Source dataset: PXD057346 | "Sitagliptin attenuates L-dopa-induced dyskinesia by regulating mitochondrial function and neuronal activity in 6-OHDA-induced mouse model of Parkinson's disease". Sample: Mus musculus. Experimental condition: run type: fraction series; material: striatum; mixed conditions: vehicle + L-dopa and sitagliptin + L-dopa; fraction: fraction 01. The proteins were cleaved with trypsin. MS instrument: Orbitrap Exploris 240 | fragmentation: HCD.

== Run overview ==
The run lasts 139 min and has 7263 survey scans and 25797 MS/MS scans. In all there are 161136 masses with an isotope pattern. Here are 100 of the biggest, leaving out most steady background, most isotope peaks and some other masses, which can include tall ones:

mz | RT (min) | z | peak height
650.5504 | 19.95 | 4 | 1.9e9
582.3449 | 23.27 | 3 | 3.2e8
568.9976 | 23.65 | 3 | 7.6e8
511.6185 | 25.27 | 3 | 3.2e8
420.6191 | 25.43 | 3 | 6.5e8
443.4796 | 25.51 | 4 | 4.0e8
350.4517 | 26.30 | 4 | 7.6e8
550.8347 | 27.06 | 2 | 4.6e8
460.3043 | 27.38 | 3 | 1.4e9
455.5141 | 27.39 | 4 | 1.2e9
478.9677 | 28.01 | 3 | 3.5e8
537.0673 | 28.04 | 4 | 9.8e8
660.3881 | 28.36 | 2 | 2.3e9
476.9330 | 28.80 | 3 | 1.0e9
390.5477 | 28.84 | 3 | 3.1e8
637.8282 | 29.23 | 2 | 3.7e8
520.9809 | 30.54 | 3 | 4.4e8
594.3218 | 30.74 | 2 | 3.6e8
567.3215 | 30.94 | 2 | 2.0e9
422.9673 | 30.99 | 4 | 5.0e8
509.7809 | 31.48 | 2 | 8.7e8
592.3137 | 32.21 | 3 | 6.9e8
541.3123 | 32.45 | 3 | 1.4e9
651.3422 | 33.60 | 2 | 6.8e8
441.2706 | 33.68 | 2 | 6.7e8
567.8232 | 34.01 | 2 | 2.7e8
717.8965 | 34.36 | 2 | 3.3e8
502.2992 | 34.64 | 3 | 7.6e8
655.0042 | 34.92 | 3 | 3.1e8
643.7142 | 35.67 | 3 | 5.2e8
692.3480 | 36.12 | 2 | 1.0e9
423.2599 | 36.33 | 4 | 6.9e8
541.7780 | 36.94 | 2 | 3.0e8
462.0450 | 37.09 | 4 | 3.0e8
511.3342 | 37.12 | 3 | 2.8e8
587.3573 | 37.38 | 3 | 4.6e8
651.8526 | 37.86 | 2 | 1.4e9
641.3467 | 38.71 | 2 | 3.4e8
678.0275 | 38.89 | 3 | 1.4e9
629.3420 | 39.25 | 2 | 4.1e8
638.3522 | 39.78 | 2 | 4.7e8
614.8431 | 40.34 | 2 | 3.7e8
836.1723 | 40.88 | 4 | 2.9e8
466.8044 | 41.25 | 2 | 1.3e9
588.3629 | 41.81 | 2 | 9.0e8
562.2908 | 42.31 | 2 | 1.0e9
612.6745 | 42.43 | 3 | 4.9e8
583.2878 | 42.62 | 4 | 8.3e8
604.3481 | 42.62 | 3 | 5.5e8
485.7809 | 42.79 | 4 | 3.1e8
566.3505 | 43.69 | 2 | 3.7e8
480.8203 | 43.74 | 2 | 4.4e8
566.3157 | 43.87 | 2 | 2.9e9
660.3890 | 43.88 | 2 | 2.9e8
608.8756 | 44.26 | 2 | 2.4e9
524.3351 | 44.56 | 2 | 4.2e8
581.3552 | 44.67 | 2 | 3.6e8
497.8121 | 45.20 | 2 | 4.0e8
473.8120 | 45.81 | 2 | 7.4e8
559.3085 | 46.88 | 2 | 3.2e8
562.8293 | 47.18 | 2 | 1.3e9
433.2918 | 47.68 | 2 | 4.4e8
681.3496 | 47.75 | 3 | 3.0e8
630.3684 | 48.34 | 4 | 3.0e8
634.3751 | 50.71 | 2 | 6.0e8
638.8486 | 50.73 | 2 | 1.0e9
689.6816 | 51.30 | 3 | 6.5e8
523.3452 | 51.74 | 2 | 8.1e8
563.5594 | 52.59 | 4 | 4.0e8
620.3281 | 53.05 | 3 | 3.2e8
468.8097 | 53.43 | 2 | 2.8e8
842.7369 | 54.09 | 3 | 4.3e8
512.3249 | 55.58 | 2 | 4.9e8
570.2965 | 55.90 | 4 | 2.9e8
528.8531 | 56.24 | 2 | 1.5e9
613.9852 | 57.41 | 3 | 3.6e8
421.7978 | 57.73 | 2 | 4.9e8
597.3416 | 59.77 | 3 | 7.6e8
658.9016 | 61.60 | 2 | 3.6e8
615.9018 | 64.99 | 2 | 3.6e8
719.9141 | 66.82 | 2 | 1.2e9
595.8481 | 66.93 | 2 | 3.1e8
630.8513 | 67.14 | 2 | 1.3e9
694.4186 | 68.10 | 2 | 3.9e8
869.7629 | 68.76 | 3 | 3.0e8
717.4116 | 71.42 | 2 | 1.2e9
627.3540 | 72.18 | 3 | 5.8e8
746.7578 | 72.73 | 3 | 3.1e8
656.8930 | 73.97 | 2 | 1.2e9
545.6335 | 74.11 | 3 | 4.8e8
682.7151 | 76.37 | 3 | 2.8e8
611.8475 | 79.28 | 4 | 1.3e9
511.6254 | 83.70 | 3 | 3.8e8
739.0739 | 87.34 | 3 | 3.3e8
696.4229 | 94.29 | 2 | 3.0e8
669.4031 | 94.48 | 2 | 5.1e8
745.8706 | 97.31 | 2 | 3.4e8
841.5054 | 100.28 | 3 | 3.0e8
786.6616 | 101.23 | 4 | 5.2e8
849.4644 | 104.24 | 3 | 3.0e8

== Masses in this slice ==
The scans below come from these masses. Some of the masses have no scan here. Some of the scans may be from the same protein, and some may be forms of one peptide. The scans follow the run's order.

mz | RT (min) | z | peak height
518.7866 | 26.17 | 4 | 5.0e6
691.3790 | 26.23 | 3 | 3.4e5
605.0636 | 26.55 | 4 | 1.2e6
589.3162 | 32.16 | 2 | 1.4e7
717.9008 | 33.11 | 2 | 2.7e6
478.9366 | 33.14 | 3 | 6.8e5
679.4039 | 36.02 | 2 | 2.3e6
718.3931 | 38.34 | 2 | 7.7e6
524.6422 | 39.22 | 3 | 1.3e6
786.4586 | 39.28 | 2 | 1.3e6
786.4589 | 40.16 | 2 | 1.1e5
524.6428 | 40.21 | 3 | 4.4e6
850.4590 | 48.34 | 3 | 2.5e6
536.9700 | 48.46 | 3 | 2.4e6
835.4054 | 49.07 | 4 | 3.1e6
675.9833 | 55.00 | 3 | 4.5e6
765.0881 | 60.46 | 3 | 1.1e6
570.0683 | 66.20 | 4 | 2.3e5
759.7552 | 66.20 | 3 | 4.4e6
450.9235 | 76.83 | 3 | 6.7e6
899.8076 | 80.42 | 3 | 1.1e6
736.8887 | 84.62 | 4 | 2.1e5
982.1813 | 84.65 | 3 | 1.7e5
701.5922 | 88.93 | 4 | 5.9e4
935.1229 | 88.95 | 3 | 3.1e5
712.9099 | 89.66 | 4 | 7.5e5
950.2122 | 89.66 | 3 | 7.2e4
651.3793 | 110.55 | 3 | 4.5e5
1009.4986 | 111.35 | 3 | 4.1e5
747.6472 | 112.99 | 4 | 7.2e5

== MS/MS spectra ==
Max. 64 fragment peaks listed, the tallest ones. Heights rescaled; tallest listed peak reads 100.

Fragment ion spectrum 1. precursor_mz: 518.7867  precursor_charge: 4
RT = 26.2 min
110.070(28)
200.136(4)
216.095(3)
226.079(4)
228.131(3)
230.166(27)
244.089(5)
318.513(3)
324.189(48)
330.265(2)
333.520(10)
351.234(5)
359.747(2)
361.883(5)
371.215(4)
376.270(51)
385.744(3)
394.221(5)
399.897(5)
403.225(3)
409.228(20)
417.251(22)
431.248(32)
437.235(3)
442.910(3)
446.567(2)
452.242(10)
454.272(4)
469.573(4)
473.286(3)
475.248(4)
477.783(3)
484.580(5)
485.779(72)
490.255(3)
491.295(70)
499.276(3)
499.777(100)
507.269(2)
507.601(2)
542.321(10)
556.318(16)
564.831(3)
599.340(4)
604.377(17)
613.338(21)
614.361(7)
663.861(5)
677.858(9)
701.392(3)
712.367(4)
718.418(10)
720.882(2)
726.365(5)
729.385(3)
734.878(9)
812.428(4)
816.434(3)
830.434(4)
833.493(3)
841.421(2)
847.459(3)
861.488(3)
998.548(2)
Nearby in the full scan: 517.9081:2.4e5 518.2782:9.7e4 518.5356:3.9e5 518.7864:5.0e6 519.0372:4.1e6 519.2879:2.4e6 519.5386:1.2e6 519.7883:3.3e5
Leading candidate: (tmt)-K(tmt)NC(cam)HLNENIDK(tmt) - 99%
Protein: Isopentenyl-diphosphate Delta-isomerase 1 (Idi1, P58044)
Peak identities: 110.070 -> imm H; 200.136 -> int. LN-CO; 216.095 -> int. NE-CO; 226.079 -> int. NE-H2O; 228.131 -> int. LN; 230.166 -> tag ion; 244.089 -> int. NE; 333.520 -> b4³⁺; 351.234 -> b2²⁺; 371.215 -> b5³⁺; 376.270 -> y1; 409.228 -> b6³⁺; 431.248 -> b3²⁺; 452.242 -> b7³⁺; 473.286 -> y2-H2O; 490.255 -> b8³⁺; 491.295 -> y2; 499.777 -> b4²⁺; 556.318 -> b5²⁺; 604.377 -> y3; 613.338 -> b6²⁺; 677.858 -> b7²⁺; 701.392 -> y4-NH3; 718.418 -> y4; 726.365 -> b8-NH3²⁺; 734.878 -> b8²⁺; 830.434 -> y5-NH3; 833.493 -> a3; 847.459 -> y5; 861.488 -> b3; 998.548 -> b4

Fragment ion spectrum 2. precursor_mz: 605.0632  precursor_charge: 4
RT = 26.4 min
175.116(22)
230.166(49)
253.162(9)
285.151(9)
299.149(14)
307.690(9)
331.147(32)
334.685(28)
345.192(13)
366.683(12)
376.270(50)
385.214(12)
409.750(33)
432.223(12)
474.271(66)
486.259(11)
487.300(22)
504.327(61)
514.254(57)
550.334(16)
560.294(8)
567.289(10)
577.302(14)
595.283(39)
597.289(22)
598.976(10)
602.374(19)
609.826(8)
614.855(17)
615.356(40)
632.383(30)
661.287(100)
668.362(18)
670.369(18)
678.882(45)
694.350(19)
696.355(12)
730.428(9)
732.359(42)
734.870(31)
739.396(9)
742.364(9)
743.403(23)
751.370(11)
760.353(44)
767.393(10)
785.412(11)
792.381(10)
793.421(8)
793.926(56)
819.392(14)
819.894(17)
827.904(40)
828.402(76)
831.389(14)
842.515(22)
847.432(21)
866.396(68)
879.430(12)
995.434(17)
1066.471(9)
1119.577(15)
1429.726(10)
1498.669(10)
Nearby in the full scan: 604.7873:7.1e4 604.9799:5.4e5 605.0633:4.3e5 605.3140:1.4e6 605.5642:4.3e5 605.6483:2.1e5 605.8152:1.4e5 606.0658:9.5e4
Leading candidate: IRDEM(ox)VATEQERTPLQQK(tmt) - 99%
Protein: Sarcoplasmic/endoplasmic reticulum calcium ATPase 2 (Atp2a2, O55143)
Peak identities: 230.166 -> tag ion; 253.162 -> b2-NH3; 331.147 -> b5²⁺; 376.270 -> y1; 385.214 -> b3; 486.259 -> a4; 487.300 -> y2-NH3; 504.327 -> y2; 514.254 -> b4; 550.334 -> y7²⁺; 597.289 -> b5-CH4SO; 614.855 -> y8²⁺; 615.356 -> y3-NH3; 632.383 -> y3; 661.287 -> b5; 670.369 -> y9-NH3²⁺; 678.882 -> y9²⁺; 696.355 -> b6-CH4SO; 732.359 -> a6; 743.403 -> y10²⁺; 760.353 -> b6; 767.393 -> b7-CH4SO; 785.412 -> y11-NH3²⁺; 793.926 -> y11²⁺; 831.389 -> b7; 842.515 -> y5

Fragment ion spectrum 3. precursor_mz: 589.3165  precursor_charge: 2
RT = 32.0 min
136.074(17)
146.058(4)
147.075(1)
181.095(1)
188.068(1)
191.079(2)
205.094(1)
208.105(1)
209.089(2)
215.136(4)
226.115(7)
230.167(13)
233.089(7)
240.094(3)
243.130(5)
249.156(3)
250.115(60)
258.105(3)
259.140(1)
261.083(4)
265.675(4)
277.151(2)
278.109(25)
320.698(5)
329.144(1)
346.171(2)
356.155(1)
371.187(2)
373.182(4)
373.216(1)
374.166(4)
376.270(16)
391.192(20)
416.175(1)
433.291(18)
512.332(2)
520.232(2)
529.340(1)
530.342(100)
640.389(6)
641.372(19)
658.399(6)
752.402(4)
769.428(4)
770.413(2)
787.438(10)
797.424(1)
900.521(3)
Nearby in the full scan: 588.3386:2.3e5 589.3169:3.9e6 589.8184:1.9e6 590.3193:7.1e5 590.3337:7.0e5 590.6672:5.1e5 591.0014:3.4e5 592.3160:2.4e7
Leading candidate: NYLEQPGK(tmt) - 99%
Protein: Sarcoplasmic/endoplasmic reticulum calcium ATPase 2 (Atp2a2, O55143)
Peak identities: 136.074 -> imm Y; 215.136 -> int. LE-CO; 226.115 -> int. QP; 230.167 -> tag ion; 240.094 -> int. EQ-H2O; 243.130 -> int. LE; 249.156 -> int. YL-CO; 250.115 -> a2; 258.105 -> int. EQ; 261.083 -> b2-NH3; 277.151 -> int. YL; 278.109 -> b2; 371.187 -> int. LEQ; 373.182 -> b3-H2O; 374.166 -> b3-NH3; 376.270 -> y1; 391.192 -> b3; 433.291 -> y2; 512.332 -> y3-H2O; 520.232 -> b4; 530.342 -> y3; 640.389 -> y4-H2O; 641.372 -> y4-NH3; 658.399 -> y4; 769.428 -> y5-H2O; 770.413 -> y5-NH3; 787.438 -> y5; 900.521 -> y6

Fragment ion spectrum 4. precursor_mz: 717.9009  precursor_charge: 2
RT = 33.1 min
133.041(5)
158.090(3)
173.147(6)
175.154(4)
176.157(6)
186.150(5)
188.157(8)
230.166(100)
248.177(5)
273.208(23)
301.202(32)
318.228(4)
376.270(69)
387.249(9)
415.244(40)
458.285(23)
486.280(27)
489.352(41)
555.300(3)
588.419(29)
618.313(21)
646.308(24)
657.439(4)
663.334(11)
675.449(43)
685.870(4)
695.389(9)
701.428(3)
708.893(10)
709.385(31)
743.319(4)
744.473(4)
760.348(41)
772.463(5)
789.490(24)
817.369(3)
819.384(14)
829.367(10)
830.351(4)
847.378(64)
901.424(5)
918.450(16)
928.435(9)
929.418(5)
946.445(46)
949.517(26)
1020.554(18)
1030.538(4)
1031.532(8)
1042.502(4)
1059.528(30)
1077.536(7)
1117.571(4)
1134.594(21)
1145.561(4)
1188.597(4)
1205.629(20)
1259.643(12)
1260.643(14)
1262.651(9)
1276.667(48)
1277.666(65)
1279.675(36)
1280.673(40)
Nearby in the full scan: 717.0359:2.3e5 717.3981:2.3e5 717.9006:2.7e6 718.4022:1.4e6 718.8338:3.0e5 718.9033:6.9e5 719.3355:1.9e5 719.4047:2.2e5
Leading candidate: (tmt)-ANAC(cam)NSVIK(tmt) - 99%
Protein: Sarcoplasmic/endoplasmic reticulum calcium ATPase 2 (Atp2a2, O55143)
Peak identities: 133.041 -> imm C(cam); 230.166 -> tag ion; 273.208 -> a1; 301.202 -> b1; 376.270 -> y1; 387.249 -> a2; 415.244 -> b2; 458.285 -> a3; 486.280 -> b3; 489.352 -> y2; 588.419 -> y3; 618.313 -> a4; 646.308 -> b4; 657.439 -> y4-H2O; 675.449 -> y4; 708.893 -> precursor-H2O²⁺; 709.385 -> precursor-NH3²⁺; 743.319 -> b5-NH3; 760.348 -> b5; 772.463 -> y5-NH3; 789.490 -> y5; 819.384 -> a6; 829.367 -> b6-H2O; 830.351 -> b6-NH3; 847.378 -> b6; 918.450 -> a7; 928.435 -> b7-H2O; 929.418 -> b7-NH3; 946.445 -> b7; 949.517 -> y6; 1020.554 -> y7; 1031.532 -> a8; 1042.502 -> b8-NH3; 1059.528 -> b8; 1117.571 -> y8-NH3; 1134.594 -> y8

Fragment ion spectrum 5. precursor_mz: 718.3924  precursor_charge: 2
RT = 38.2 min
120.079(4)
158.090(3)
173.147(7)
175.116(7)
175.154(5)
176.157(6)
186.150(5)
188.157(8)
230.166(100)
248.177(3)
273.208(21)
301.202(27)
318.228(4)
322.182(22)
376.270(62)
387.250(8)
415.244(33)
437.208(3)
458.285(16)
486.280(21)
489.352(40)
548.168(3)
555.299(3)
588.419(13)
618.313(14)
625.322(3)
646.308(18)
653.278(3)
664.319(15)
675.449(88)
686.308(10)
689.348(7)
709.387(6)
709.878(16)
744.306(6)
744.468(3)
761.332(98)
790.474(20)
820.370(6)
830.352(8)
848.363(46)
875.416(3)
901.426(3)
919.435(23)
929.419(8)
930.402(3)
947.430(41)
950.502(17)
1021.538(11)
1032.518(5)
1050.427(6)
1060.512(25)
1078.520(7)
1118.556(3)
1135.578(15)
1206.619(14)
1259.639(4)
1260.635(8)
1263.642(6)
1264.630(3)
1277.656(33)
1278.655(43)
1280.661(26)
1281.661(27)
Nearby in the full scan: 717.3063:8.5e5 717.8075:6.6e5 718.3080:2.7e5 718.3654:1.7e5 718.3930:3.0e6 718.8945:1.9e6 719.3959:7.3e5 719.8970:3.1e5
Relative to scan 4, the neutral mass is about 0.98 Da heavier. Shared peaks include that scan's b1, b2, b3, b4, y1, y2, y3 and y4. Shifted by that mass: scan 4's b5 to 761.332, b6 to 848.363, b7 to 947.430, b8 to 1060.512, y5 to 790.474.
Leading candidate: (tmt)-ANAC(cam)N(deam)SVIK(tmt) - 99%
Protein: Sarcoplasmic/endoplasmic reticulum calcium ATPase 2 (Atp2a2, O55143)
Peak identities: 230.166 -> tag ion; 273.208 -> a1; 301.202 -> b1; 376.270 -> y1; 387.250 -> a2; 415.244 -> b2; 458.285 -> a3; 486.280 -> b3; 489.352 -> y2; 588.419 -> y3; 618.313 -> a4; 646.308 -> b4; 675.449 -> y4; 709.387 -> precursor-H2O²⁺; 709.878 -> precursor-NH3²⁺; 744.306 -> b5-NH3; 761.332 -> b5; 790.474 -> y5; 820.370 -> a6; 830.352 -> b6-H2O; 848.363 -> b6; 919.435 -> a7; 929.419 -> b7-H2O; 930.402 -> b7-NH3; 947.430 -> b7; 950.502 -> y6; 1021.538 -> y7; 1032.518 -> a8; 1060.512 -> b8; 1118.556 -> y8-NH3; 1135.578 -> y8

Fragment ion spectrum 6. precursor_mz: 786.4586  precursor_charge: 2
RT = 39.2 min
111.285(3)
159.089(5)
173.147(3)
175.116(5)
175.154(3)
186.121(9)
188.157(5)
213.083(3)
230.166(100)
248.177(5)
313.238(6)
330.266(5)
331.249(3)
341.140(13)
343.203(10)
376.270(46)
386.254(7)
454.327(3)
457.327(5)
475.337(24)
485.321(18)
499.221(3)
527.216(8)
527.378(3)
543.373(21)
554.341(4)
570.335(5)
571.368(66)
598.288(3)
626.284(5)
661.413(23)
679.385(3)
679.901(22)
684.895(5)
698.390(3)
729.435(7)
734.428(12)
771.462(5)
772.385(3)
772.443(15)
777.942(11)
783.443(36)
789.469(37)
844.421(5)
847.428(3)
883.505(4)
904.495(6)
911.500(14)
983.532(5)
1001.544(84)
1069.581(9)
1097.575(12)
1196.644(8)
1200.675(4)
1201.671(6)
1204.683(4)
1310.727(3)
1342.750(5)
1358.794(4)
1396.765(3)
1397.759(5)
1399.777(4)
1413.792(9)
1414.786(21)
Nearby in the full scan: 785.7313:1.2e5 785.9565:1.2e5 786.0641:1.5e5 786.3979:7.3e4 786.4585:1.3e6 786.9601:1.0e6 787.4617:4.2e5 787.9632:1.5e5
Leading candidate: NVK(tmt)PDQWVK(tmt) - 99%
Protein: Puromycin-sensitive aminopeptidase (Npepps, Q11011)
Peak identities: 159.089 -> imm W; 186.121 -> a2; 213.083 -> int. PD; 230.166 -> tag ion; 341.140 -> int. PDQ; 376.270 -> y1; 457.327 -> y2-H2O; 475.337 -> y2; 527.216 -> int. PDQW; 543.373 -> a3; 554.341 -> b3-NH3; 570.335 -> int. K(tmt)PD; 571.368 -> b3; 626.284 -> int. PDQWV; 661.413 -> y3; 679.901 -> y7²⁺; 698.390 -> int. K(tmt)PDQ; 729.435 -> y8²⁺; 771.462 -> y4-H2O; 772.443 -> y4-NH3; 777.942 -> precursor-NH3²⁺; 783.443 -> b5; 789.469 -> y4; 883.505 -> a6; 904.495 -> y5; 911.500 -> b6; 983.532 -> y6-H2O; 1001.544 -> y6; 1069.581 -> a7; 1097.575 -> b7; 1196.644 -> b8; 1358.794 -> y7

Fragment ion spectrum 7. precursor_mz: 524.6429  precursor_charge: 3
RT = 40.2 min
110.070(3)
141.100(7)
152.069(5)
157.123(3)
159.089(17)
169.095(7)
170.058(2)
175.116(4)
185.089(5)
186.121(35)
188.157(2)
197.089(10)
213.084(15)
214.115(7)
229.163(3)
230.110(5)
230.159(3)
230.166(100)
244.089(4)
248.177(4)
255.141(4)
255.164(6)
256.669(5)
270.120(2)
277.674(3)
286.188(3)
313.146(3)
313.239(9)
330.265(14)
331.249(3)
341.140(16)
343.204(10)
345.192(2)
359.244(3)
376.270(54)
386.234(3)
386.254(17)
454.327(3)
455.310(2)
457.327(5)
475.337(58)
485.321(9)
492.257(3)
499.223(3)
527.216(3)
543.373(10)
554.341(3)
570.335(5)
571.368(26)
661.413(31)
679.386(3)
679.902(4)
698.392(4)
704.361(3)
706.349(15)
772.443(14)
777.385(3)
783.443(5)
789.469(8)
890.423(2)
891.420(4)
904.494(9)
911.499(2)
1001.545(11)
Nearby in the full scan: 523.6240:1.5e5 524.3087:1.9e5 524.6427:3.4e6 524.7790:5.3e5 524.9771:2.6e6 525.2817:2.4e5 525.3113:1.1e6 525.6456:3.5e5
The same neutral mass as scan 6, in a different charge state. The peaks in common include that scan's b6, y1, y2, y3, y4, y5, y6 and y7²⁺.
Leading candidate: NVK(tmt)PDQWVK(tmt) - 99%
Protein: Puromycin-sensitive aminopeptidase (Npepps, Q11011)
Peak identities: 159.089 -> imm W; 185.089 -> int. PD-CO; 186.121 -> a2; 197.089 -> b2-NH3; 213.084 -> int. PD; 214.115 -> b2; 230.166 -> tag ion; 244.089 -> int. DQ; 277.674 -> b3-NH3²⁺; 286.188 -> b3²⁺; 341.140 -> int. PDQ; 359.244 -> y1-NH3; 376.270 -> y1; 455.310 -> int. K(tmt)P; 457.327 -> y2-H2O; 475.337 -> y2; 527.216 -> int. PDQW; 543.373 -> a3; 554.341 -> b3-NH3; 570.335 -> int. K(tmt)PD; 571.368 -> b3; 661.413 -> y3; 679.902 -> y7²⁺; 698.392 -> int. K(tmt)PDQ; 772.443 -> y4-NH3; 783.443 -> b5; 789.469 -> y4; 904.494 -> y5; 911.499 -> b6; 1001.545 -> y6

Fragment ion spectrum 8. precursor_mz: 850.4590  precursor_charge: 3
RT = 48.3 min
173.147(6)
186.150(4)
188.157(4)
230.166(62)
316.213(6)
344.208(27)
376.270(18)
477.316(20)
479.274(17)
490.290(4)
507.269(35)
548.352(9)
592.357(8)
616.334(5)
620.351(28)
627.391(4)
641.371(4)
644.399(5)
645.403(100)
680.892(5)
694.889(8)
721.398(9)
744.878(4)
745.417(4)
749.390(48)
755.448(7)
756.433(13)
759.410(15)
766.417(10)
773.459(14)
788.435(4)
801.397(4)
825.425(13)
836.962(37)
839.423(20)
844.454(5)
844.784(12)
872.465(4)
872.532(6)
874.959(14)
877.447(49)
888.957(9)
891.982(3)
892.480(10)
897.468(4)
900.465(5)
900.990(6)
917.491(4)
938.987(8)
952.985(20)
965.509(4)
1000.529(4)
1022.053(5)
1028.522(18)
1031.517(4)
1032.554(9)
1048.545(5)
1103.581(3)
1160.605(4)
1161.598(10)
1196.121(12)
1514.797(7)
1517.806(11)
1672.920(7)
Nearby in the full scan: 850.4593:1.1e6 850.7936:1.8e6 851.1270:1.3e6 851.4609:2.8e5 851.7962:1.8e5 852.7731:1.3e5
Leading candidate: (tmt)-NYLEQPGK(tmt)EC(cam)VQPATK(tmt) - 99%
Protein: Sarcoplasmic/endoplasmic reticulum calcium ATPase 2 (Atp2a2, O55143)
Peak identities: 230.166 -> tag ion; 316.213 -> a1; 344.208 -> b1; 376.270 -> y1; 477.316 -> y2; 479.274 -> a2; 507.269 -> b2; 548.352 -> y3; 592.357 -> a3; 620.351 -> b3; 627.391 -> y4-H2O; 641.371 -> int. PGK(tmt)E; 645.403 -> y4; 694.889 -> b8²⁺; 721.398 -> a4; 749.390 -> b4; 755.448 -> y5-H2O; 756.433 -> y5-NH3; 759.410 -> b9²⁺; 773.459 -> y5; 788.435 -> y10²⁺; 801.397 -> int. PGK(tmt)EC(cam); 836.962 -> y11²⁺; 839.423 -> b10²⁺; 844.454 -> precursor-H2O³⁺; 844.784 -> precursor-NH3³⁺; 872.532 -> y6; 877.447 -> b5; 888.957 -> b11²⁺; 891.982 -> y12-H2O²⁺; 892.480 -> y12-NH3²⁺; 900.465 -> int. PGK(tmt)EC(cam)V; 900.990 -> y12²⁺; 952.985 -> b12²⁺; 965.509 -> y13²⁺; 1022.053 -> y14²⁺; 1028.522 -> b14-NH3²⁺; 1031.517 -> b7; 1032.554 -> y7; 1103.581 -> y15²⁺; 1161.598 -> y8; 1517.806 -> b9; 1672.920 -> y11

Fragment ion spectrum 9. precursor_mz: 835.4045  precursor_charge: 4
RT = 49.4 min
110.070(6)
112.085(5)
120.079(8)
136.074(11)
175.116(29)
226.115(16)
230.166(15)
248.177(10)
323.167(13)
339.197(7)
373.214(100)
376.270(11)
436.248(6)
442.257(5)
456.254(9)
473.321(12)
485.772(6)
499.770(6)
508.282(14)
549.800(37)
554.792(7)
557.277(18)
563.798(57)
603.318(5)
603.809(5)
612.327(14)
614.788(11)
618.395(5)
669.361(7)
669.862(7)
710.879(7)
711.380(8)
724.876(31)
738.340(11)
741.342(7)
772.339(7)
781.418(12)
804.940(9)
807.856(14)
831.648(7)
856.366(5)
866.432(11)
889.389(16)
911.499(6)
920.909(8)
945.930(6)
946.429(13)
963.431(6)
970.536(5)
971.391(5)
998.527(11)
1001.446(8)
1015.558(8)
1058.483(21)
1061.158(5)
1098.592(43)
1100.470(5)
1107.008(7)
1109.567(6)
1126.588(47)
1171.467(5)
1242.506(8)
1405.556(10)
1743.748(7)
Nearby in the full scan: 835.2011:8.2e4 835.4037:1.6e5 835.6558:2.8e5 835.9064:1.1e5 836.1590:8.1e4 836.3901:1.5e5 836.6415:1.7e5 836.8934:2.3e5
Leading candidate: (tmt)-IRGPEESQPPQLYAAEDDETPAARDPTR - 90%
Protein: Exosome complex component MTR3 (Exosc6, Q8BTW3)
Peak identities: 112.085 -> imm R-NH3; 136.074 -> imm Y; 175.116 -> y1; 226.115 -> int. QP; 230.166 -> tag ion; 323.167 -> int. QPP; 339.197 -> int. PQL; 373.214 -> y3; 436.248 -> int. PPQL; 456.254 -> b6²⁺; 499.770 -> b7²⁺; 554.792 -> b8-H2O²⁺; 557.277 -> y10²⁺; 563.798 -> b8²⁺; 603.318 -> b9-H2O²⁺; 603.809 -> b9-NH3²⁺; 612.327 -> b9²⁺; 614.788 -> y11²⁺; 724.876 -> b11²⁺; 738.340 -> y20³⁺; 772.339 -> y14²⁺; 781.418 -> b12²⁺; 807.856 -> y15²⁺; 866.432 -> y8-NH3; 889.389 -> y16²⁺; 911.499 -> b6; 945.930 -> y17²⁺; 946.429 -> y17²⁺ 13C; 970.536 -> a7; 998.527 -> b7; 1001.446 -> y18-NH3²⁺; 1058.483 -> y19²⁺; 1098.592 -> a8; 1107.008 -> y20²⁺; 1109.567 -> b8-NH3; 1126.588 -> b8

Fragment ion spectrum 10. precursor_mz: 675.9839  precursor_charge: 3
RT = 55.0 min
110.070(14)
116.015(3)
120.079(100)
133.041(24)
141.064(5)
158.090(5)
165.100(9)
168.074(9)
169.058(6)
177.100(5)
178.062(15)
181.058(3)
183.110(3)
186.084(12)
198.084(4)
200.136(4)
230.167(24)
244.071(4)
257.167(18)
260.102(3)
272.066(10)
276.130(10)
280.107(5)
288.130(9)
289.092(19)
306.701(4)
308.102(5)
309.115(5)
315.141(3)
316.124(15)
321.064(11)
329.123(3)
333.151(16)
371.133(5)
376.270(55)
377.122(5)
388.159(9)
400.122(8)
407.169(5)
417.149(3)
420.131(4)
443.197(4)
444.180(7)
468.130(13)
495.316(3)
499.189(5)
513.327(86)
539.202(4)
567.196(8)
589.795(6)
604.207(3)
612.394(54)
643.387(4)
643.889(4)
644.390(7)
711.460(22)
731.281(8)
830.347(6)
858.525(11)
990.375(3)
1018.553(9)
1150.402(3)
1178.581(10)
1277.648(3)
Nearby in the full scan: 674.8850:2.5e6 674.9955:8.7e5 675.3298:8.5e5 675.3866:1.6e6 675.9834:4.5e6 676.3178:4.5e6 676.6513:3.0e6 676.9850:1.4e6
Leading candidate: no peptide assigned

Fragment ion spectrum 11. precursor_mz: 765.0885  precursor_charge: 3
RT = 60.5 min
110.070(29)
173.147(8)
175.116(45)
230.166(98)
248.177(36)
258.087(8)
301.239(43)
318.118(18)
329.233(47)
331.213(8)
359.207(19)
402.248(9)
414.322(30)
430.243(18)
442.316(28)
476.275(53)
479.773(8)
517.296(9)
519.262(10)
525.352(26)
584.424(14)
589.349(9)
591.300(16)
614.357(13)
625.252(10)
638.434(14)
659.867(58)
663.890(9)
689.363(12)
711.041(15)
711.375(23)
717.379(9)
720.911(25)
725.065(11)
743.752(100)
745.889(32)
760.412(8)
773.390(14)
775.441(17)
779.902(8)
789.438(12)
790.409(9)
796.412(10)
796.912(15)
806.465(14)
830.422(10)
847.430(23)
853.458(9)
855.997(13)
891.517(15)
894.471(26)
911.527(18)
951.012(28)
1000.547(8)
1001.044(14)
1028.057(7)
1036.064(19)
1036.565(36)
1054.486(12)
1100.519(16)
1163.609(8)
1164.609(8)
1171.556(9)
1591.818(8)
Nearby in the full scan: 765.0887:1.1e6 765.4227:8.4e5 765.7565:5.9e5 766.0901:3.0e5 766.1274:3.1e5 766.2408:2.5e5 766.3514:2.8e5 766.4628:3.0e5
Leading candidate: (tmt)-VIM(ox)ITGDNK(tmt)GTAVAIC(cam)R - 99%
Protein: Sarcoplasmic/endoplasmic reticulum calcium ATPase 2 (Atp2a2, O55143)
Peak identities: 175.116 -> y1; 230.166 -> tag ion; 301.239 -> a1; 318.118 -> y2-NH3; 329.233 -> b1; 414.322 -> a2; 442.316 -> b2; 519.262 -> y4; 525.352 -> b3-CH4SO; 589.349 -> b3; 638.434 -> b4-CH4SO; 659.867 -> y10²⁺; 689.363 -> y6; 717.379 -> y11²⁺; 743.752 -> precursor-CH4SO³⁺; 745.889 -> y12²⁺; 773.390 -> y7-NH3; 790.409 -> y7; 796.412 -> y13²⁺; 796.912 -> y13²⁺ 13C; 847.430 -> y8; 911.527 -> b7-CH4SO; 1591.818 -> y13

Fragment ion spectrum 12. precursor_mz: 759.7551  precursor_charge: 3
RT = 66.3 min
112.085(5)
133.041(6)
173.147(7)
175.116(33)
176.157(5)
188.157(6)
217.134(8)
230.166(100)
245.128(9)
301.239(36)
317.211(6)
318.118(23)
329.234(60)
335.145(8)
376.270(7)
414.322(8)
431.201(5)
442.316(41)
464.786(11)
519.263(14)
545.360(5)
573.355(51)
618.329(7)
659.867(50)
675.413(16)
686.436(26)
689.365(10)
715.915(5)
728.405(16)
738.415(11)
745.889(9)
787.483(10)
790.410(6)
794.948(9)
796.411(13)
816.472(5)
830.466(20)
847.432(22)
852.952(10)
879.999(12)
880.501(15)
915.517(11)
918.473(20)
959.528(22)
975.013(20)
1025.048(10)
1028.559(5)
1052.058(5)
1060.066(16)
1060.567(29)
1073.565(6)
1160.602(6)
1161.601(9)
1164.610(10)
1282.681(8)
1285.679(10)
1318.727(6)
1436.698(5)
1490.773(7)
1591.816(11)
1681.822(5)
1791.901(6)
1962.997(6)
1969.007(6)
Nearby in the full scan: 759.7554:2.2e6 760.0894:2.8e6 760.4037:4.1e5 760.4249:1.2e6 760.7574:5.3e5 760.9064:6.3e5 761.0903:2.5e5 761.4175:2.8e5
Against scan 11, this peptide measures about 16.00 Da lighter. Recurring here: that scan's y4, y6, y7, y8, y10²⁺, y12²⁺, y13 and y13²⁺. Shifted by that mass: that scan's b3 to 573.355.
Leading candidate: (tmt)-VIMITGDNK(tmt)GTAVAIC(cam)R - 99%
Protein: Sarcoplasmic/endoplasmic reticulum calcium ATPase 2 (Atp2a2, O55143)
Peak identities: 112.085 -> imm R-NH3; 133.041 -> imm C(cam); 175.116 -> y1; 217.134 -> int. IM-CO; 230.166 -> tag ion; 245.128 -> int. IM; 301.239 -> a1; 318.118 -> y2-NH3; 329.234 -> b1; 335.145 -> y2; 414.322 -> a2; 431.201 -> y3-NH3; 442.316 -> b2; 519.263 -> y4; 545.360 -> a3; 573.355 -> b3; 618.329 -> y5; 659.867 -> y10²⁺; 686.436 -> b4; 689.365 -> y6; 715.915 -> b9²⁺; 745.889 -> y12²⁺; 787.483 -> b5; 790.410 -> y7; 794.948 -> b11²⁺; 796.411 -> y13²⁺; 830.466 -> b12²⁺; 847.432 -> y8; 852.952 -> y14²⁺; 879.999 -> b13²⁺; 880.501 -> b13²⁺ 13C; 915.517 -> b14²⁺; 918.473 -> y15²⁺; 959.528 -> b7; 975.013 -> y16²⁺; 1073.565 -> b8; 1318.727 -> y10; 1490.773 -> y12; 1591.816 -> y13

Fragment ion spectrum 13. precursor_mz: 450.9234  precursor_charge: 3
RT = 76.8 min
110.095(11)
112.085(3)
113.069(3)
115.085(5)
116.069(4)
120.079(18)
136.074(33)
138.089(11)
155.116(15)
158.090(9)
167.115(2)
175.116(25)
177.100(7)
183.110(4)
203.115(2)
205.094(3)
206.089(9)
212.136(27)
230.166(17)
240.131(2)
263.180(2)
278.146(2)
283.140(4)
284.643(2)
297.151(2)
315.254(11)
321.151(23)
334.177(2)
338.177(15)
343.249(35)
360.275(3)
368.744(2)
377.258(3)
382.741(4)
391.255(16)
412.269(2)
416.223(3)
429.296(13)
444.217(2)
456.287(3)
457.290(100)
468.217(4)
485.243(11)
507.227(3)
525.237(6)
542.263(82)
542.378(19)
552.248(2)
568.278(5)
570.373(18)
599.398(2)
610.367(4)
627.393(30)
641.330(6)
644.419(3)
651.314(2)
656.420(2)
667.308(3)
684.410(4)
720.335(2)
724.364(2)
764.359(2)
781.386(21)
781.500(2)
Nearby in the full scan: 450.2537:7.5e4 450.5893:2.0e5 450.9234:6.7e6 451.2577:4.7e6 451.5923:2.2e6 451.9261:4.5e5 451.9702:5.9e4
Leading candidate: (tmt)-LNLGT(-h2o)VGFYR - 90%
Protein: Puromycin-sensitive aminopeptidase (Npepps, Q11011)
Peak identities: 112.085 -> imm R-NH3; 120.079 -> imm F; 136.074 -> imm Y; 155.116 -> int. T(-h2o)V-CO; 158.090 -> y1-NH3; 175.116 -> y1; 177.100 -> int. GF-CO; 183.110 -> int. T(-h2o)V; 205.094 -> int. GF; 230.166 -> tag ion; 240.131 -> int. GT(-h2o)V; 297.151 -> int. GT(-h2o)VG; 315.254 -> a1; 321.151 -> y2-NH3; 338.177 -> y2; 343.249 -> b1; 429.296 -> a2; 457.290 -> b2; 468.217 -> y3-NH3; 485.243 -> y3; 525.237 -> y4-NH3; 542.263 -> y4; 542.378 -> a3; 570.373 -> b3; 599.398 -> a4; 610.367 -> b4-NH3; 627.393 -> b4; 641.330 -> y5; 724.364 -> y6; 764.359 -> y7-NH3; 781.386 -> y7

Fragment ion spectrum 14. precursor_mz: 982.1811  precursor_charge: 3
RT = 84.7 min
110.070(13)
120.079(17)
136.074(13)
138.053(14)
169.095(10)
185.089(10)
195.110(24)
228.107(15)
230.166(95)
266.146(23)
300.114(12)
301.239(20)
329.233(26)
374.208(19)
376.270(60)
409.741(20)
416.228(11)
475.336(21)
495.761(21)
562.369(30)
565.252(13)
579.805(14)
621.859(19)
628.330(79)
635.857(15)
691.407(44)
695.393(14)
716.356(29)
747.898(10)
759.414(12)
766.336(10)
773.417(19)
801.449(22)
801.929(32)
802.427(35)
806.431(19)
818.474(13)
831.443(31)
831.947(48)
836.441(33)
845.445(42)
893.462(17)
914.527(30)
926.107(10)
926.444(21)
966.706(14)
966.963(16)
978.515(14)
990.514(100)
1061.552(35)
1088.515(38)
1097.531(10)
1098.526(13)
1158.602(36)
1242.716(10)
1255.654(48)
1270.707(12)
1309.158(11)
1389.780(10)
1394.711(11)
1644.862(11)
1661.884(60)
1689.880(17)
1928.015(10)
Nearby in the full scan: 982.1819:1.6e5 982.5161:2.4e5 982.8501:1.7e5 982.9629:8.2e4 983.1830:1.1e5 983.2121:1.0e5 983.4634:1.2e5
Leading candidate: (tmt)-VWFRIPNQFQGSPPAPSDESVK(tmt) - 99%
Protein: Heme-binding protein 1 (Hebp1, Q9R257)
Peak identities: 120.079 -> imm F; 169.095 -> int. PA; 185.089 -> int. SP; 195.110 -> int. PP; 230.166 -> tag ion; 266.146 -> int. PPA; 300.114 -> int. PSD; 301.239 -> a1; 329.233 -> b1; 376.270 -> y1; 409.741 -> b4²⁺; 475.336 -> y2; 495.761 -> y7²⁺; 562.369 -> y3; 565.252 -> int. PPAPSD; 579.805 -> y9²⁺; 628.330 -> y10²⁺; 635.857 -> b8²⁺; 691.407 -> y4; 773.417 -> b10²⁺; 801.449 -> b4-NH3; 801.929 -> b11²⁺; 802.427 -> b11²⁺ 13C; 806.431 -> y5; 818.474 -> b4; 836.441 -> b12-H2O²⁺; 845.445 -> b12²⁺; 893.462 -> y6; 914.527 -> b5-NH3; 990.514 -> y7; 1061.552 -> y8; 1158.602 -> y9; 1242.716 -> a8; 1255.654 -> y10; 1270.707 -> b8; 1661.884 -> a12; 1689.880 -> b12

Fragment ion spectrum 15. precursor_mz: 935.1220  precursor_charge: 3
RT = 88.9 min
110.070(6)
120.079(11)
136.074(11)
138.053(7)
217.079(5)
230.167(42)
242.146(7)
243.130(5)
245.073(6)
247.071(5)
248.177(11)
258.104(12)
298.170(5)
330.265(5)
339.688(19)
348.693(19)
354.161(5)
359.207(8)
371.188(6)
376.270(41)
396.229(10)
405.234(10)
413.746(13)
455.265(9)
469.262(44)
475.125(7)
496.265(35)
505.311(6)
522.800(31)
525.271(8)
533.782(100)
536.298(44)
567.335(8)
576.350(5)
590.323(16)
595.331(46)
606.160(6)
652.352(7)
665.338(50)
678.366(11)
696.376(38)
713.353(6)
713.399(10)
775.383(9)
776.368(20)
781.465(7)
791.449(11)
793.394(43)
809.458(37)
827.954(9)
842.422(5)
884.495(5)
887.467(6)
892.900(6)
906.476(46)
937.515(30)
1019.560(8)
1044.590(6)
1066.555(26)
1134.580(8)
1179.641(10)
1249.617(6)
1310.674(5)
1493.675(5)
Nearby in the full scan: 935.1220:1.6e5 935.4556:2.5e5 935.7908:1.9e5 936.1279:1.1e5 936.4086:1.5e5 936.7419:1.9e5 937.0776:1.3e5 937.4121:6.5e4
Leading candidate: (tmt)-EHVTLQELMDEDDILQEC(cam)K(tmt) - 99%
Protein: Serine/threonine-protein phosphatase 6 regulatory subunit 2 (Ppp6r2, Q8R3Q2)
Peak identities: 110.070 -> imm H; 217.079 -> int. DE-CO; 230.167 -> tag ion; 242.146 -> int. LQ; 243.130 -> int. EL; 245.073 -> int. DE; 247.071 -> int. MD; 258.104 -> int. QE; 298.170 -> b3²⁺; 339.688 -> b4-H2O²⁺; 348.693 -> b4²⁺; 359.207 -> b1; 371.188 -> int. LQE; 376.270 -> y1; 396.229 -> b5-H2O²⁺; 405.234 -> b5²⁺; 469.262 -> b6²⁺; 475.125 -> int. DEDD; 496.265 -> b2; 525.271 -> b7-NH3²⁺; 533.782 -> b7²⁺; 536.298 -> y2; 567.335 -> a3; 590.323 -> b8²⁺; 595.331 -> b3; 665.338 -> y3; 678.366 -> b4-H2O; 696.376 -> b4; 713.353 -> b10²⁺; 775.383 -> y4-H2O; 776.368 -> y4-NH3; 781.465 -> a5; 791.449 -> b5-H2O; 793.394 -> y4; 809.458 -> b5; 892.900 -> b13²⁺; 906.476 -> y5; 937.515 -> b6; 1019.560 -> y6; 1066.555 -> b7; 1134.580 -> y7; 1179.641 -> b8; 1249.617 -> y8; 1310.674 -> b9; 1493.675 -> y10

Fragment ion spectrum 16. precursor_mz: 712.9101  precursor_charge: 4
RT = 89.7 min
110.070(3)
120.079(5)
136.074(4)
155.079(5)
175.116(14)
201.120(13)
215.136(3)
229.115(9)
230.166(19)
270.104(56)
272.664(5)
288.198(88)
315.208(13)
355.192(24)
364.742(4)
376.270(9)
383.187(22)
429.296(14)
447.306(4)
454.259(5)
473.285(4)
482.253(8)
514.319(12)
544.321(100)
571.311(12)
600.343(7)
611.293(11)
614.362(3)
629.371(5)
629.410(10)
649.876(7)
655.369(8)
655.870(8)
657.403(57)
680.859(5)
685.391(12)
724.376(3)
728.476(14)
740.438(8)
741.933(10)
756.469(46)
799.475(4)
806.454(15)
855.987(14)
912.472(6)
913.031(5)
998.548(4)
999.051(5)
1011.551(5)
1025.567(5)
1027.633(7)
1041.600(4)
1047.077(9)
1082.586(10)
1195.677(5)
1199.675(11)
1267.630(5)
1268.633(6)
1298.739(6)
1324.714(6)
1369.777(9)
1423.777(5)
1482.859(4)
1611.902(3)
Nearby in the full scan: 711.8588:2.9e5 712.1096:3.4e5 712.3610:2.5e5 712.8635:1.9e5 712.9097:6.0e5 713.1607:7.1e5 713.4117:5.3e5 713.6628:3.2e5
Leading candidate: AK(tmt)DIVPGDIVEIAVGDK(tmt)VPADIR - 99%
Protein: Sarcoplasmic/endoplasmic reticulum calcium ATPase 2 (Atp2a2, O55143)
Peak identities: 155.079 -> int. PG; 175.116 -> y1; 201.120 -> int. DI-CO; 229.115 -> int. DI; 230.166 -> tag ion; 270.104 -> int. PGD; 272.664 -> b3²⁺; 288.198 -> y2; 383.187 -> int. PGDI; 429.296 -> b2; 473.285 -> int. K(tmt)D; 482.253 -> int. PGDIV; 514.319 -> y7²⁺; 544.321 -> b3; 571.311 -> y5; 600.343 -> y9²⁺; 611.293 -> int. PGDIVE; 629.371 -> int. VGDK(tmt); 629.410 -> a4; 649.876 -> y10²⁺; 657.403 -> b4; 685.391 -> y11²⁺; 728.476 -> a5; 741.933 -> y12²⁺; 756.469 -> b5; 806.454 -> y13²⁺; 855.987 -> y14²⁺; 998.548 -> y17²⁺; 999.051 -> y17²⁺ 13C; 1025.567 -> b8; 1027.633 -> y7; 1047.077 -> y18²⁺; 1199.675 -> y9; 1298.739 -> y10; 1369.777 -> y11; 1482.859 -> y12; 1611.902 -> y13

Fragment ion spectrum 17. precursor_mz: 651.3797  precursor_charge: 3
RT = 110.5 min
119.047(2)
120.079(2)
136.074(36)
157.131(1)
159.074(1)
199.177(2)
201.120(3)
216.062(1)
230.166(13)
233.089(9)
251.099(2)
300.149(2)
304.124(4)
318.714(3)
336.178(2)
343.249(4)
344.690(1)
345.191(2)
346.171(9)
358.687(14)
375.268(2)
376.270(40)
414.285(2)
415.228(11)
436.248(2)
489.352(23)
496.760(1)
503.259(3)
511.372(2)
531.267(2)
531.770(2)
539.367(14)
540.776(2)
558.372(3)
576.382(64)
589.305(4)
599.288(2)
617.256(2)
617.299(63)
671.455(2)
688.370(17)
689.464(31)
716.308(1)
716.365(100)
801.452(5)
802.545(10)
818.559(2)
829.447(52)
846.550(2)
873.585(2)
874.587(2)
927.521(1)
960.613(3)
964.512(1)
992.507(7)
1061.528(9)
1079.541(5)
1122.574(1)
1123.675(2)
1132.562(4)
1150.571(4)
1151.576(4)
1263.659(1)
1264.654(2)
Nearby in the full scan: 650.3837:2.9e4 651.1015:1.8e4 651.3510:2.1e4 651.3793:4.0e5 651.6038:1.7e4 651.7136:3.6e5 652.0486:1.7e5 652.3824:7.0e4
Leading candidate: (tmt)-DGTNVLYSALISLK(tmt) - 99%
Protein: DnaJ homolog subfamily B member 5 (Dnajb5, O89114)
Peak identities: 136.074 -> imm Y; 159.074 -> int. GT; 201.120 -> int. IS; 230.166 -> tag ion; 233.089 -> int. YS-H2O; 251.099 -> int. YS; 345.191 -> b1; 376.270 -> y1; 489.352 -> y2; 503.259 -> b3; 558.372 -> y3-H2O; 576.382 -> y3; 589.305 -> a4; 599.288 -> b4-H2O; 617.299 -> b4; 671.455 -> y4-H2O; 688.370 -> a5; 689.464 -> y4; 716.365 -> b5; 801.452 -> a6; 802.545 -> y5; 829.447 -> b6; 873.585 -> y6; 874.587 -> y6 13C; 960.613 -> y7; 964.512 -> a7; 992.507 -> b7; 1061.528 -> b8-H2O; 1079.541 -> b8; 1122.574 -> a9; 1123.675 -> y8; 1132.562 -> b9-H2O; 1150.571 -> b9; 1151.576 -> b9 13C; 1263.659 -> b10; 1264.654 -> b10 13C

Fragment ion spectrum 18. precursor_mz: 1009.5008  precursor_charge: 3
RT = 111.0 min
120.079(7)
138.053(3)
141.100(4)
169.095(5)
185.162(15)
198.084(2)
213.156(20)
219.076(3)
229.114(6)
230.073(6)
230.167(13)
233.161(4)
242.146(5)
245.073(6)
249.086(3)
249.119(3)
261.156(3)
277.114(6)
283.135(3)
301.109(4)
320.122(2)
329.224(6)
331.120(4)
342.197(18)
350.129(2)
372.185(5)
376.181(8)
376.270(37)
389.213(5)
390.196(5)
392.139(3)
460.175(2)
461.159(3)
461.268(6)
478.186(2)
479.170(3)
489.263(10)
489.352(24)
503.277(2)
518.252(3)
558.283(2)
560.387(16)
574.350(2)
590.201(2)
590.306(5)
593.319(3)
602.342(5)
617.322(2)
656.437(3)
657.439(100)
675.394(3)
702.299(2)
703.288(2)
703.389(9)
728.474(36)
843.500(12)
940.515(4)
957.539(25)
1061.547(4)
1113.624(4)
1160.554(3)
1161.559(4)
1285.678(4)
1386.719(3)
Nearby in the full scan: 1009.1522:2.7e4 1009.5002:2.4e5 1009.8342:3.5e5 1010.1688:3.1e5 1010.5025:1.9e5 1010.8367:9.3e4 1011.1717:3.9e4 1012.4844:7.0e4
Leading candidate: IVEFLQSFDEITAM(ox)TGDGVNDAPALK(tmt) - 99%
Protein: Sarcoplasmic/endoplasmic reticulum calcium ATPase 2 (Atp2a2, O55143)
Peak identities: 120.079 -> imm F; 141.100 -> int. AP-CO; 169.095 -> int. AP; 185.162 -> a2; 213.156 -> b2; 219.076 -> int. AM(ox); 229.114 -> int. VE; 230.073 -> int. ND; 230.167 -> tag ion; 233.161 -> int. FL-CO; 242.146 -> int. LQ; 245.073 -> int. DE; 249.086 -> int. M(ox)T; 249.119 -> int. EF-CO; 261.156 -> int. FL; 277.114 -> int. EF; 301.109 -> int. NDA; 320.122 -> int. TAM(ox); 329.224 -> y4²⁺; 331.120 -> int. TGDG; 342.197 -> b3; 350.129 -> int. SFD; 372.185 -> int. EFL-H2O; 376.181 -> int. VEF; 376.270 -> y1; 389.213 -> int. FLQ; 390.196 -> int. EFL; 392.139 -> int. FDE; 461.268 -> a4; 478.186 -> int. QSFD; 479.170 -> int. SFDE; 489.263 -> b4; 489.352 -> y2; 518.252 -> int. EFLQ; 560.387 -> y3; 574.350 -> a5; 602.342 -> b5; 657.439 -> y4; 728.474 -> y5; 843.500 -> y6; 940.515 -> y7-NH3; 957.539 -> y7; 1113.624 -> y9; 1285.678 -> y11; 1386.719 -> y12

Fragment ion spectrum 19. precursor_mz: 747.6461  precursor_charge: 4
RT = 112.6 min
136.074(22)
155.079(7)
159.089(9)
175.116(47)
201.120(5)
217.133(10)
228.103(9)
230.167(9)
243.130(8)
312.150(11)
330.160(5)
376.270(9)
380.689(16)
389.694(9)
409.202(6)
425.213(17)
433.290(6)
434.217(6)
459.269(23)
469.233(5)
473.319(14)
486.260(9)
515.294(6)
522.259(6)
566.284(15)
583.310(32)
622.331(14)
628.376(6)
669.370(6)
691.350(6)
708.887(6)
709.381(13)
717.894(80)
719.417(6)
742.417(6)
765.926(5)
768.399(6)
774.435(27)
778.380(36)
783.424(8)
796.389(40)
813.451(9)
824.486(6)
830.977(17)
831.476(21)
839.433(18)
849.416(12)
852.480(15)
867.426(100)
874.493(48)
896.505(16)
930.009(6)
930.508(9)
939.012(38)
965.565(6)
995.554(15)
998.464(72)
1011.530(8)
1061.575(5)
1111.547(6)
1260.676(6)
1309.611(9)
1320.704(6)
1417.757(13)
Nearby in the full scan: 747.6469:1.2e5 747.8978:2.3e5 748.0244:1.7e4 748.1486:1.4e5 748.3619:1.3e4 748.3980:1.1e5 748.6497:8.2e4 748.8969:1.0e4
Leading candidate: (tmt)-TQYSSAMLESLLPGIRDLSLPPVDR - 99%
Protein: Puromycin-sensitive aminopeptidase (Npepps, Q11011)
Peak identities: 136.074 -> imm Y; 155.079 -> int. PG; 175.116 -> y1; 201.120 -> int. SL; 230.167 -> tag ion; 243.130 -> int. LE; 312.150 -> int. PVD; 330.160 -> int. LES; 409.202 -> int. PPVD; 459.269 -> b2; 469.233 -> y4-NH3; 486.260 -> y4; 566.284 -> y5-NH3; 583.310 -> y5; 622.331 -> b3; 669.370 -> y12²⁺; 691.350 -> b4-H2O; 708.887 -> y13-H2O²⁺; 709.381 -> y13-NH3²⁺; 717.894 -> y13²⁺; 765.926 -> y14-NH3²⁺; 768.399 -> a5; 774.435 -> y14²⁺; 778.380 -> b5-H2O; 783.424 -> y7; 796.389 -> b5; 830.977 -> y15²⁺; 831.476 -> y15²⁺ 13C; 839.433 -> a6; 849.416 -> b6-H2O; 867.426 -> b6; 874.493 -> y16²⁺; 896.505 -> y8; 930.009 -> y17-H2O²⁺; 930.508 -> y17-NH3²⁺; 939.012 -> y17²⁺; 995.554 -> y18²⁺; 998.464 -> b7; 1011.530 -> y9; 1111.547 -> b8; 1309.611 -> b10-H2O; 1320.704 -> y12-NH3; 1417.757 -> y13-NH3

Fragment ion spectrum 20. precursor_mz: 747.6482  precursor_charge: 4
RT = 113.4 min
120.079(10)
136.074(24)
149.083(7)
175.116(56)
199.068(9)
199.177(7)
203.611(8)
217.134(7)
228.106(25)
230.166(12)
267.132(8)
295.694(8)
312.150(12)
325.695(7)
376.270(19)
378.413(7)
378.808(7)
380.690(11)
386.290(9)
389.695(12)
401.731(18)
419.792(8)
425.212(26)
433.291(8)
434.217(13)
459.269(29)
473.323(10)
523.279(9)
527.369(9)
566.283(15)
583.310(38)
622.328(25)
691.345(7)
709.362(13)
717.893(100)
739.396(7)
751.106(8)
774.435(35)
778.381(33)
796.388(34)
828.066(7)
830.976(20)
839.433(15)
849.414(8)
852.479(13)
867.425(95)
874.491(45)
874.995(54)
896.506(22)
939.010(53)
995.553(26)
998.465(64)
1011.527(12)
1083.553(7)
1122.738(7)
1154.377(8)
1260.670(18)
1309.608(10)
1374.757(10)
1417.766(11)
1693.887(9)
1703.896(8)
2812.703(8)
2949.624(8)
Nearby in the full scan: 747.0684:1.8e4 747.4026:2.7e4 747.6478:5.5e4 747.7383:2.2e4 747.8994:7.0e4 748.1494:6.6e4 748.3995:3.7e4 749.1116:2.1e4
Same precursor as scan 19. Shared peaks include that scan's y8, y9, y13²⁺, y14²⁺, y15²⁺, y16²⁺, y17²⁺ and y18²⁺.
Leading candidate: (tmt)-TQYSSAMLESLLPGIRDLSLPPVDR - 99%
Protein: Puromycin-sensitive aminopeptidase (Npepps, Q11011)
Peak identities: 136.074 -> imm Y; 175.116 -> y1; 230.166 -> tag ion; 312.150 -> int. PVD; 459.269 -> b2; 566.283 -> y5-NH3; 583.310 -> y5; 622.328 -> b3; 691.345 -> b4-H2O; 709.362 -> b4; 717.893 -> y13²⁺; 774.435 -> y14²⁺; 778.381 -> b5-H2O; 796.388 -> b5; 830.976 -> y15²⁺; 839.433 -> a6; 849.414 -> b6-H2O; 867.425 -> b6; 874.491 -> y16²⁺; 874.995 -> y16²⁺ 13C; 896.506 -> y8; 939.010 -> y17²⁺; 995.553 -> y18²⁺; 998.465 -> b7; 1011.527 -> y9; 1309.608 -> b10-H2O; 1417.766 -> y13-NH3

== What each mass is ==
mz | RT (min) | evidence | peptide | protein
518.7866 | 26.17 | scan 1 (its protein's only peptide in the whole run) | (tmt)-K(tmt)NC(cam)HLNENIDK(tmt) | Idi1 (rests on one peptide)
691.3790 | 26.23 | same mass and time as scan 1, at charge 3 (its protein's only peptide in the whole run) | (tmt)-K(tmt)NC(cam)HLNENIDK(tmt) | Idi1 (rests on one peptide)
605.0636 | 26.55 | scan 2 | IRDEM(ox)VATEQERTPLQQK(tmt) | Atp2a2
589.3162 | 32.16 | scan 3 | NYLEQPGK(tmt) | Atp2a2
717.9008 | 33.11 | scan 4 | (tmt)-ANAC(cam)NSVIK(tmt) | Atp2a2
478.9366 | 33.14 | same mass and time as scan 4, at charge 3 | (tmt)-ANAC(cam)NSVIK(tmt) | Atp2a2
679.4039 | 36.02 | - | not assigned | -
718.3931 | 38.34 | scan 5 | (tmt)-ANAC(cam)N(deam)SVIK(tmt) | Atp2a2
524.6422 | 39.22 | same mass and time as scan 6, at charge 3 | NVK(tmt)PDQWVK(tmt) | Npepps
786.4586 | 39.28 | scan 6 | NVK(tmt)PDQWVK(tmt) | Npepps
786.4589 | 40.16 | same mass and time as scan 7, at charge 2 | NVK(tmt)PDQWVK(tmt) | Npepps
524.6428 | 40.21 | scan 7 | NVK(tmt)PDQWVK(tmt) | Npepps
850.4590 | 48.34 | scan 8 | (tmt)-NYLEQPGK(tmt)EC(cam)VQPATK(tmt) | Atp2a2
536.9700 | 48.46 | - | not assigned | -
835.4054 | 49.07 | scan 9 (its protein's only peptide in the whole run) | (tmt)-IRGPEESQPPQLYAAEDDETPAARDPTR | Exosc6 (rests on one peptide)
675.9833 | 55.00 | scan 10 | not assigned | -
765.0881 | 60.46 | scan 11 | (tmt)-VIM(ox)ITGDNK(tmt)GTAVAIC(cam)R | Atp2a2
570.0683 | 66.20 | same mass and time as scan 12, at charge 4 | (tmt)-VIMITGDNK(tmt)GTAVAIC(cam)R | Atp2a2
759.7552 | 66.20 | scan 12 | (tmt)-VIMITGDNK(tmt)GTAVAIC(cam)R | Atp2a2
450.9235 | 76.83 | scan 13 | (tmt)-LNLGT(-h2o)VGFYR | Npepps
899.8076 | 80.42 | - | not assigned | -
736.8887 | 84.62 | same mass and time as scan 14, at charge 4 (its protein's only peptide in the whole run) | (tmt)-VWFRIPNQFQGSPPAPSDESVK(tmt) | Hebp1 (rests on one peptide)
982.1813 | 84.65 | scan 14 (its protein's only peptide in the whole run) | (tmt)-VWFRIPNQFQGSPPAPSDESVK(tmt) | Hebp1 (rests on one peptide)
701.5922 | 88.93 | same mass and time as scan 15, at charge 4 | (tmt)-EHVTLQELMDEDDILQEC(cam)K(tmt) | Ppp6r2
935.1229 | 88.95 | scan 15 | (tmt)-EHVTLQELMDEDDILQEC(cam)K(tmt) | Ppp6r2
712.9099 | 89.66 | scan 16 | AK(tmt)DIVPGDIVEIAVGDK(tmt)VPADIR | Atp2a2
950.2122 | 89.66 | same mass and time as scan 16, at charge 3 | AK(tmt)DIVPGDIVEIAVGDK(tmt)VPADIR | Atp2a2
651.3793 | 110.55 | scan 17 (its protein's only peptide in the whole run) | (tmt)-DGTNVLYSALISLK(tmt) | Dnajb5 (rests on one peptide)
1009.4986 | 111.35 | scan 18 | IVEFLQSFDEITAM(ox)TGDGVNDAPALK(tmt) | Atp2a2
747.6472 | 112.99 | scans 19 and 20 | (tmt)-TQYSSAMLESLLPGIRDLSLPPVDR | Npepps

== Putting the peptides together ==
- Scans 2, 3, 4, 5, 8, 11, 12, 16 and 18: 7 peptides of Sarcoplasmic/endoplasmic reticulum calcium ATPase 2 (Atp2a2, O55143). These scans cover residues 142-164, 235-252, 468-476, 620-636, 686-711 and 989-1004 of its 1044 residues.
- Scans 6, 7, 13, 19 and 20: 3 peptides of Puromycin-sensitive aminopeptidase (Npepps, Q11011). These scans cover residues 573-616 of its 920 residues.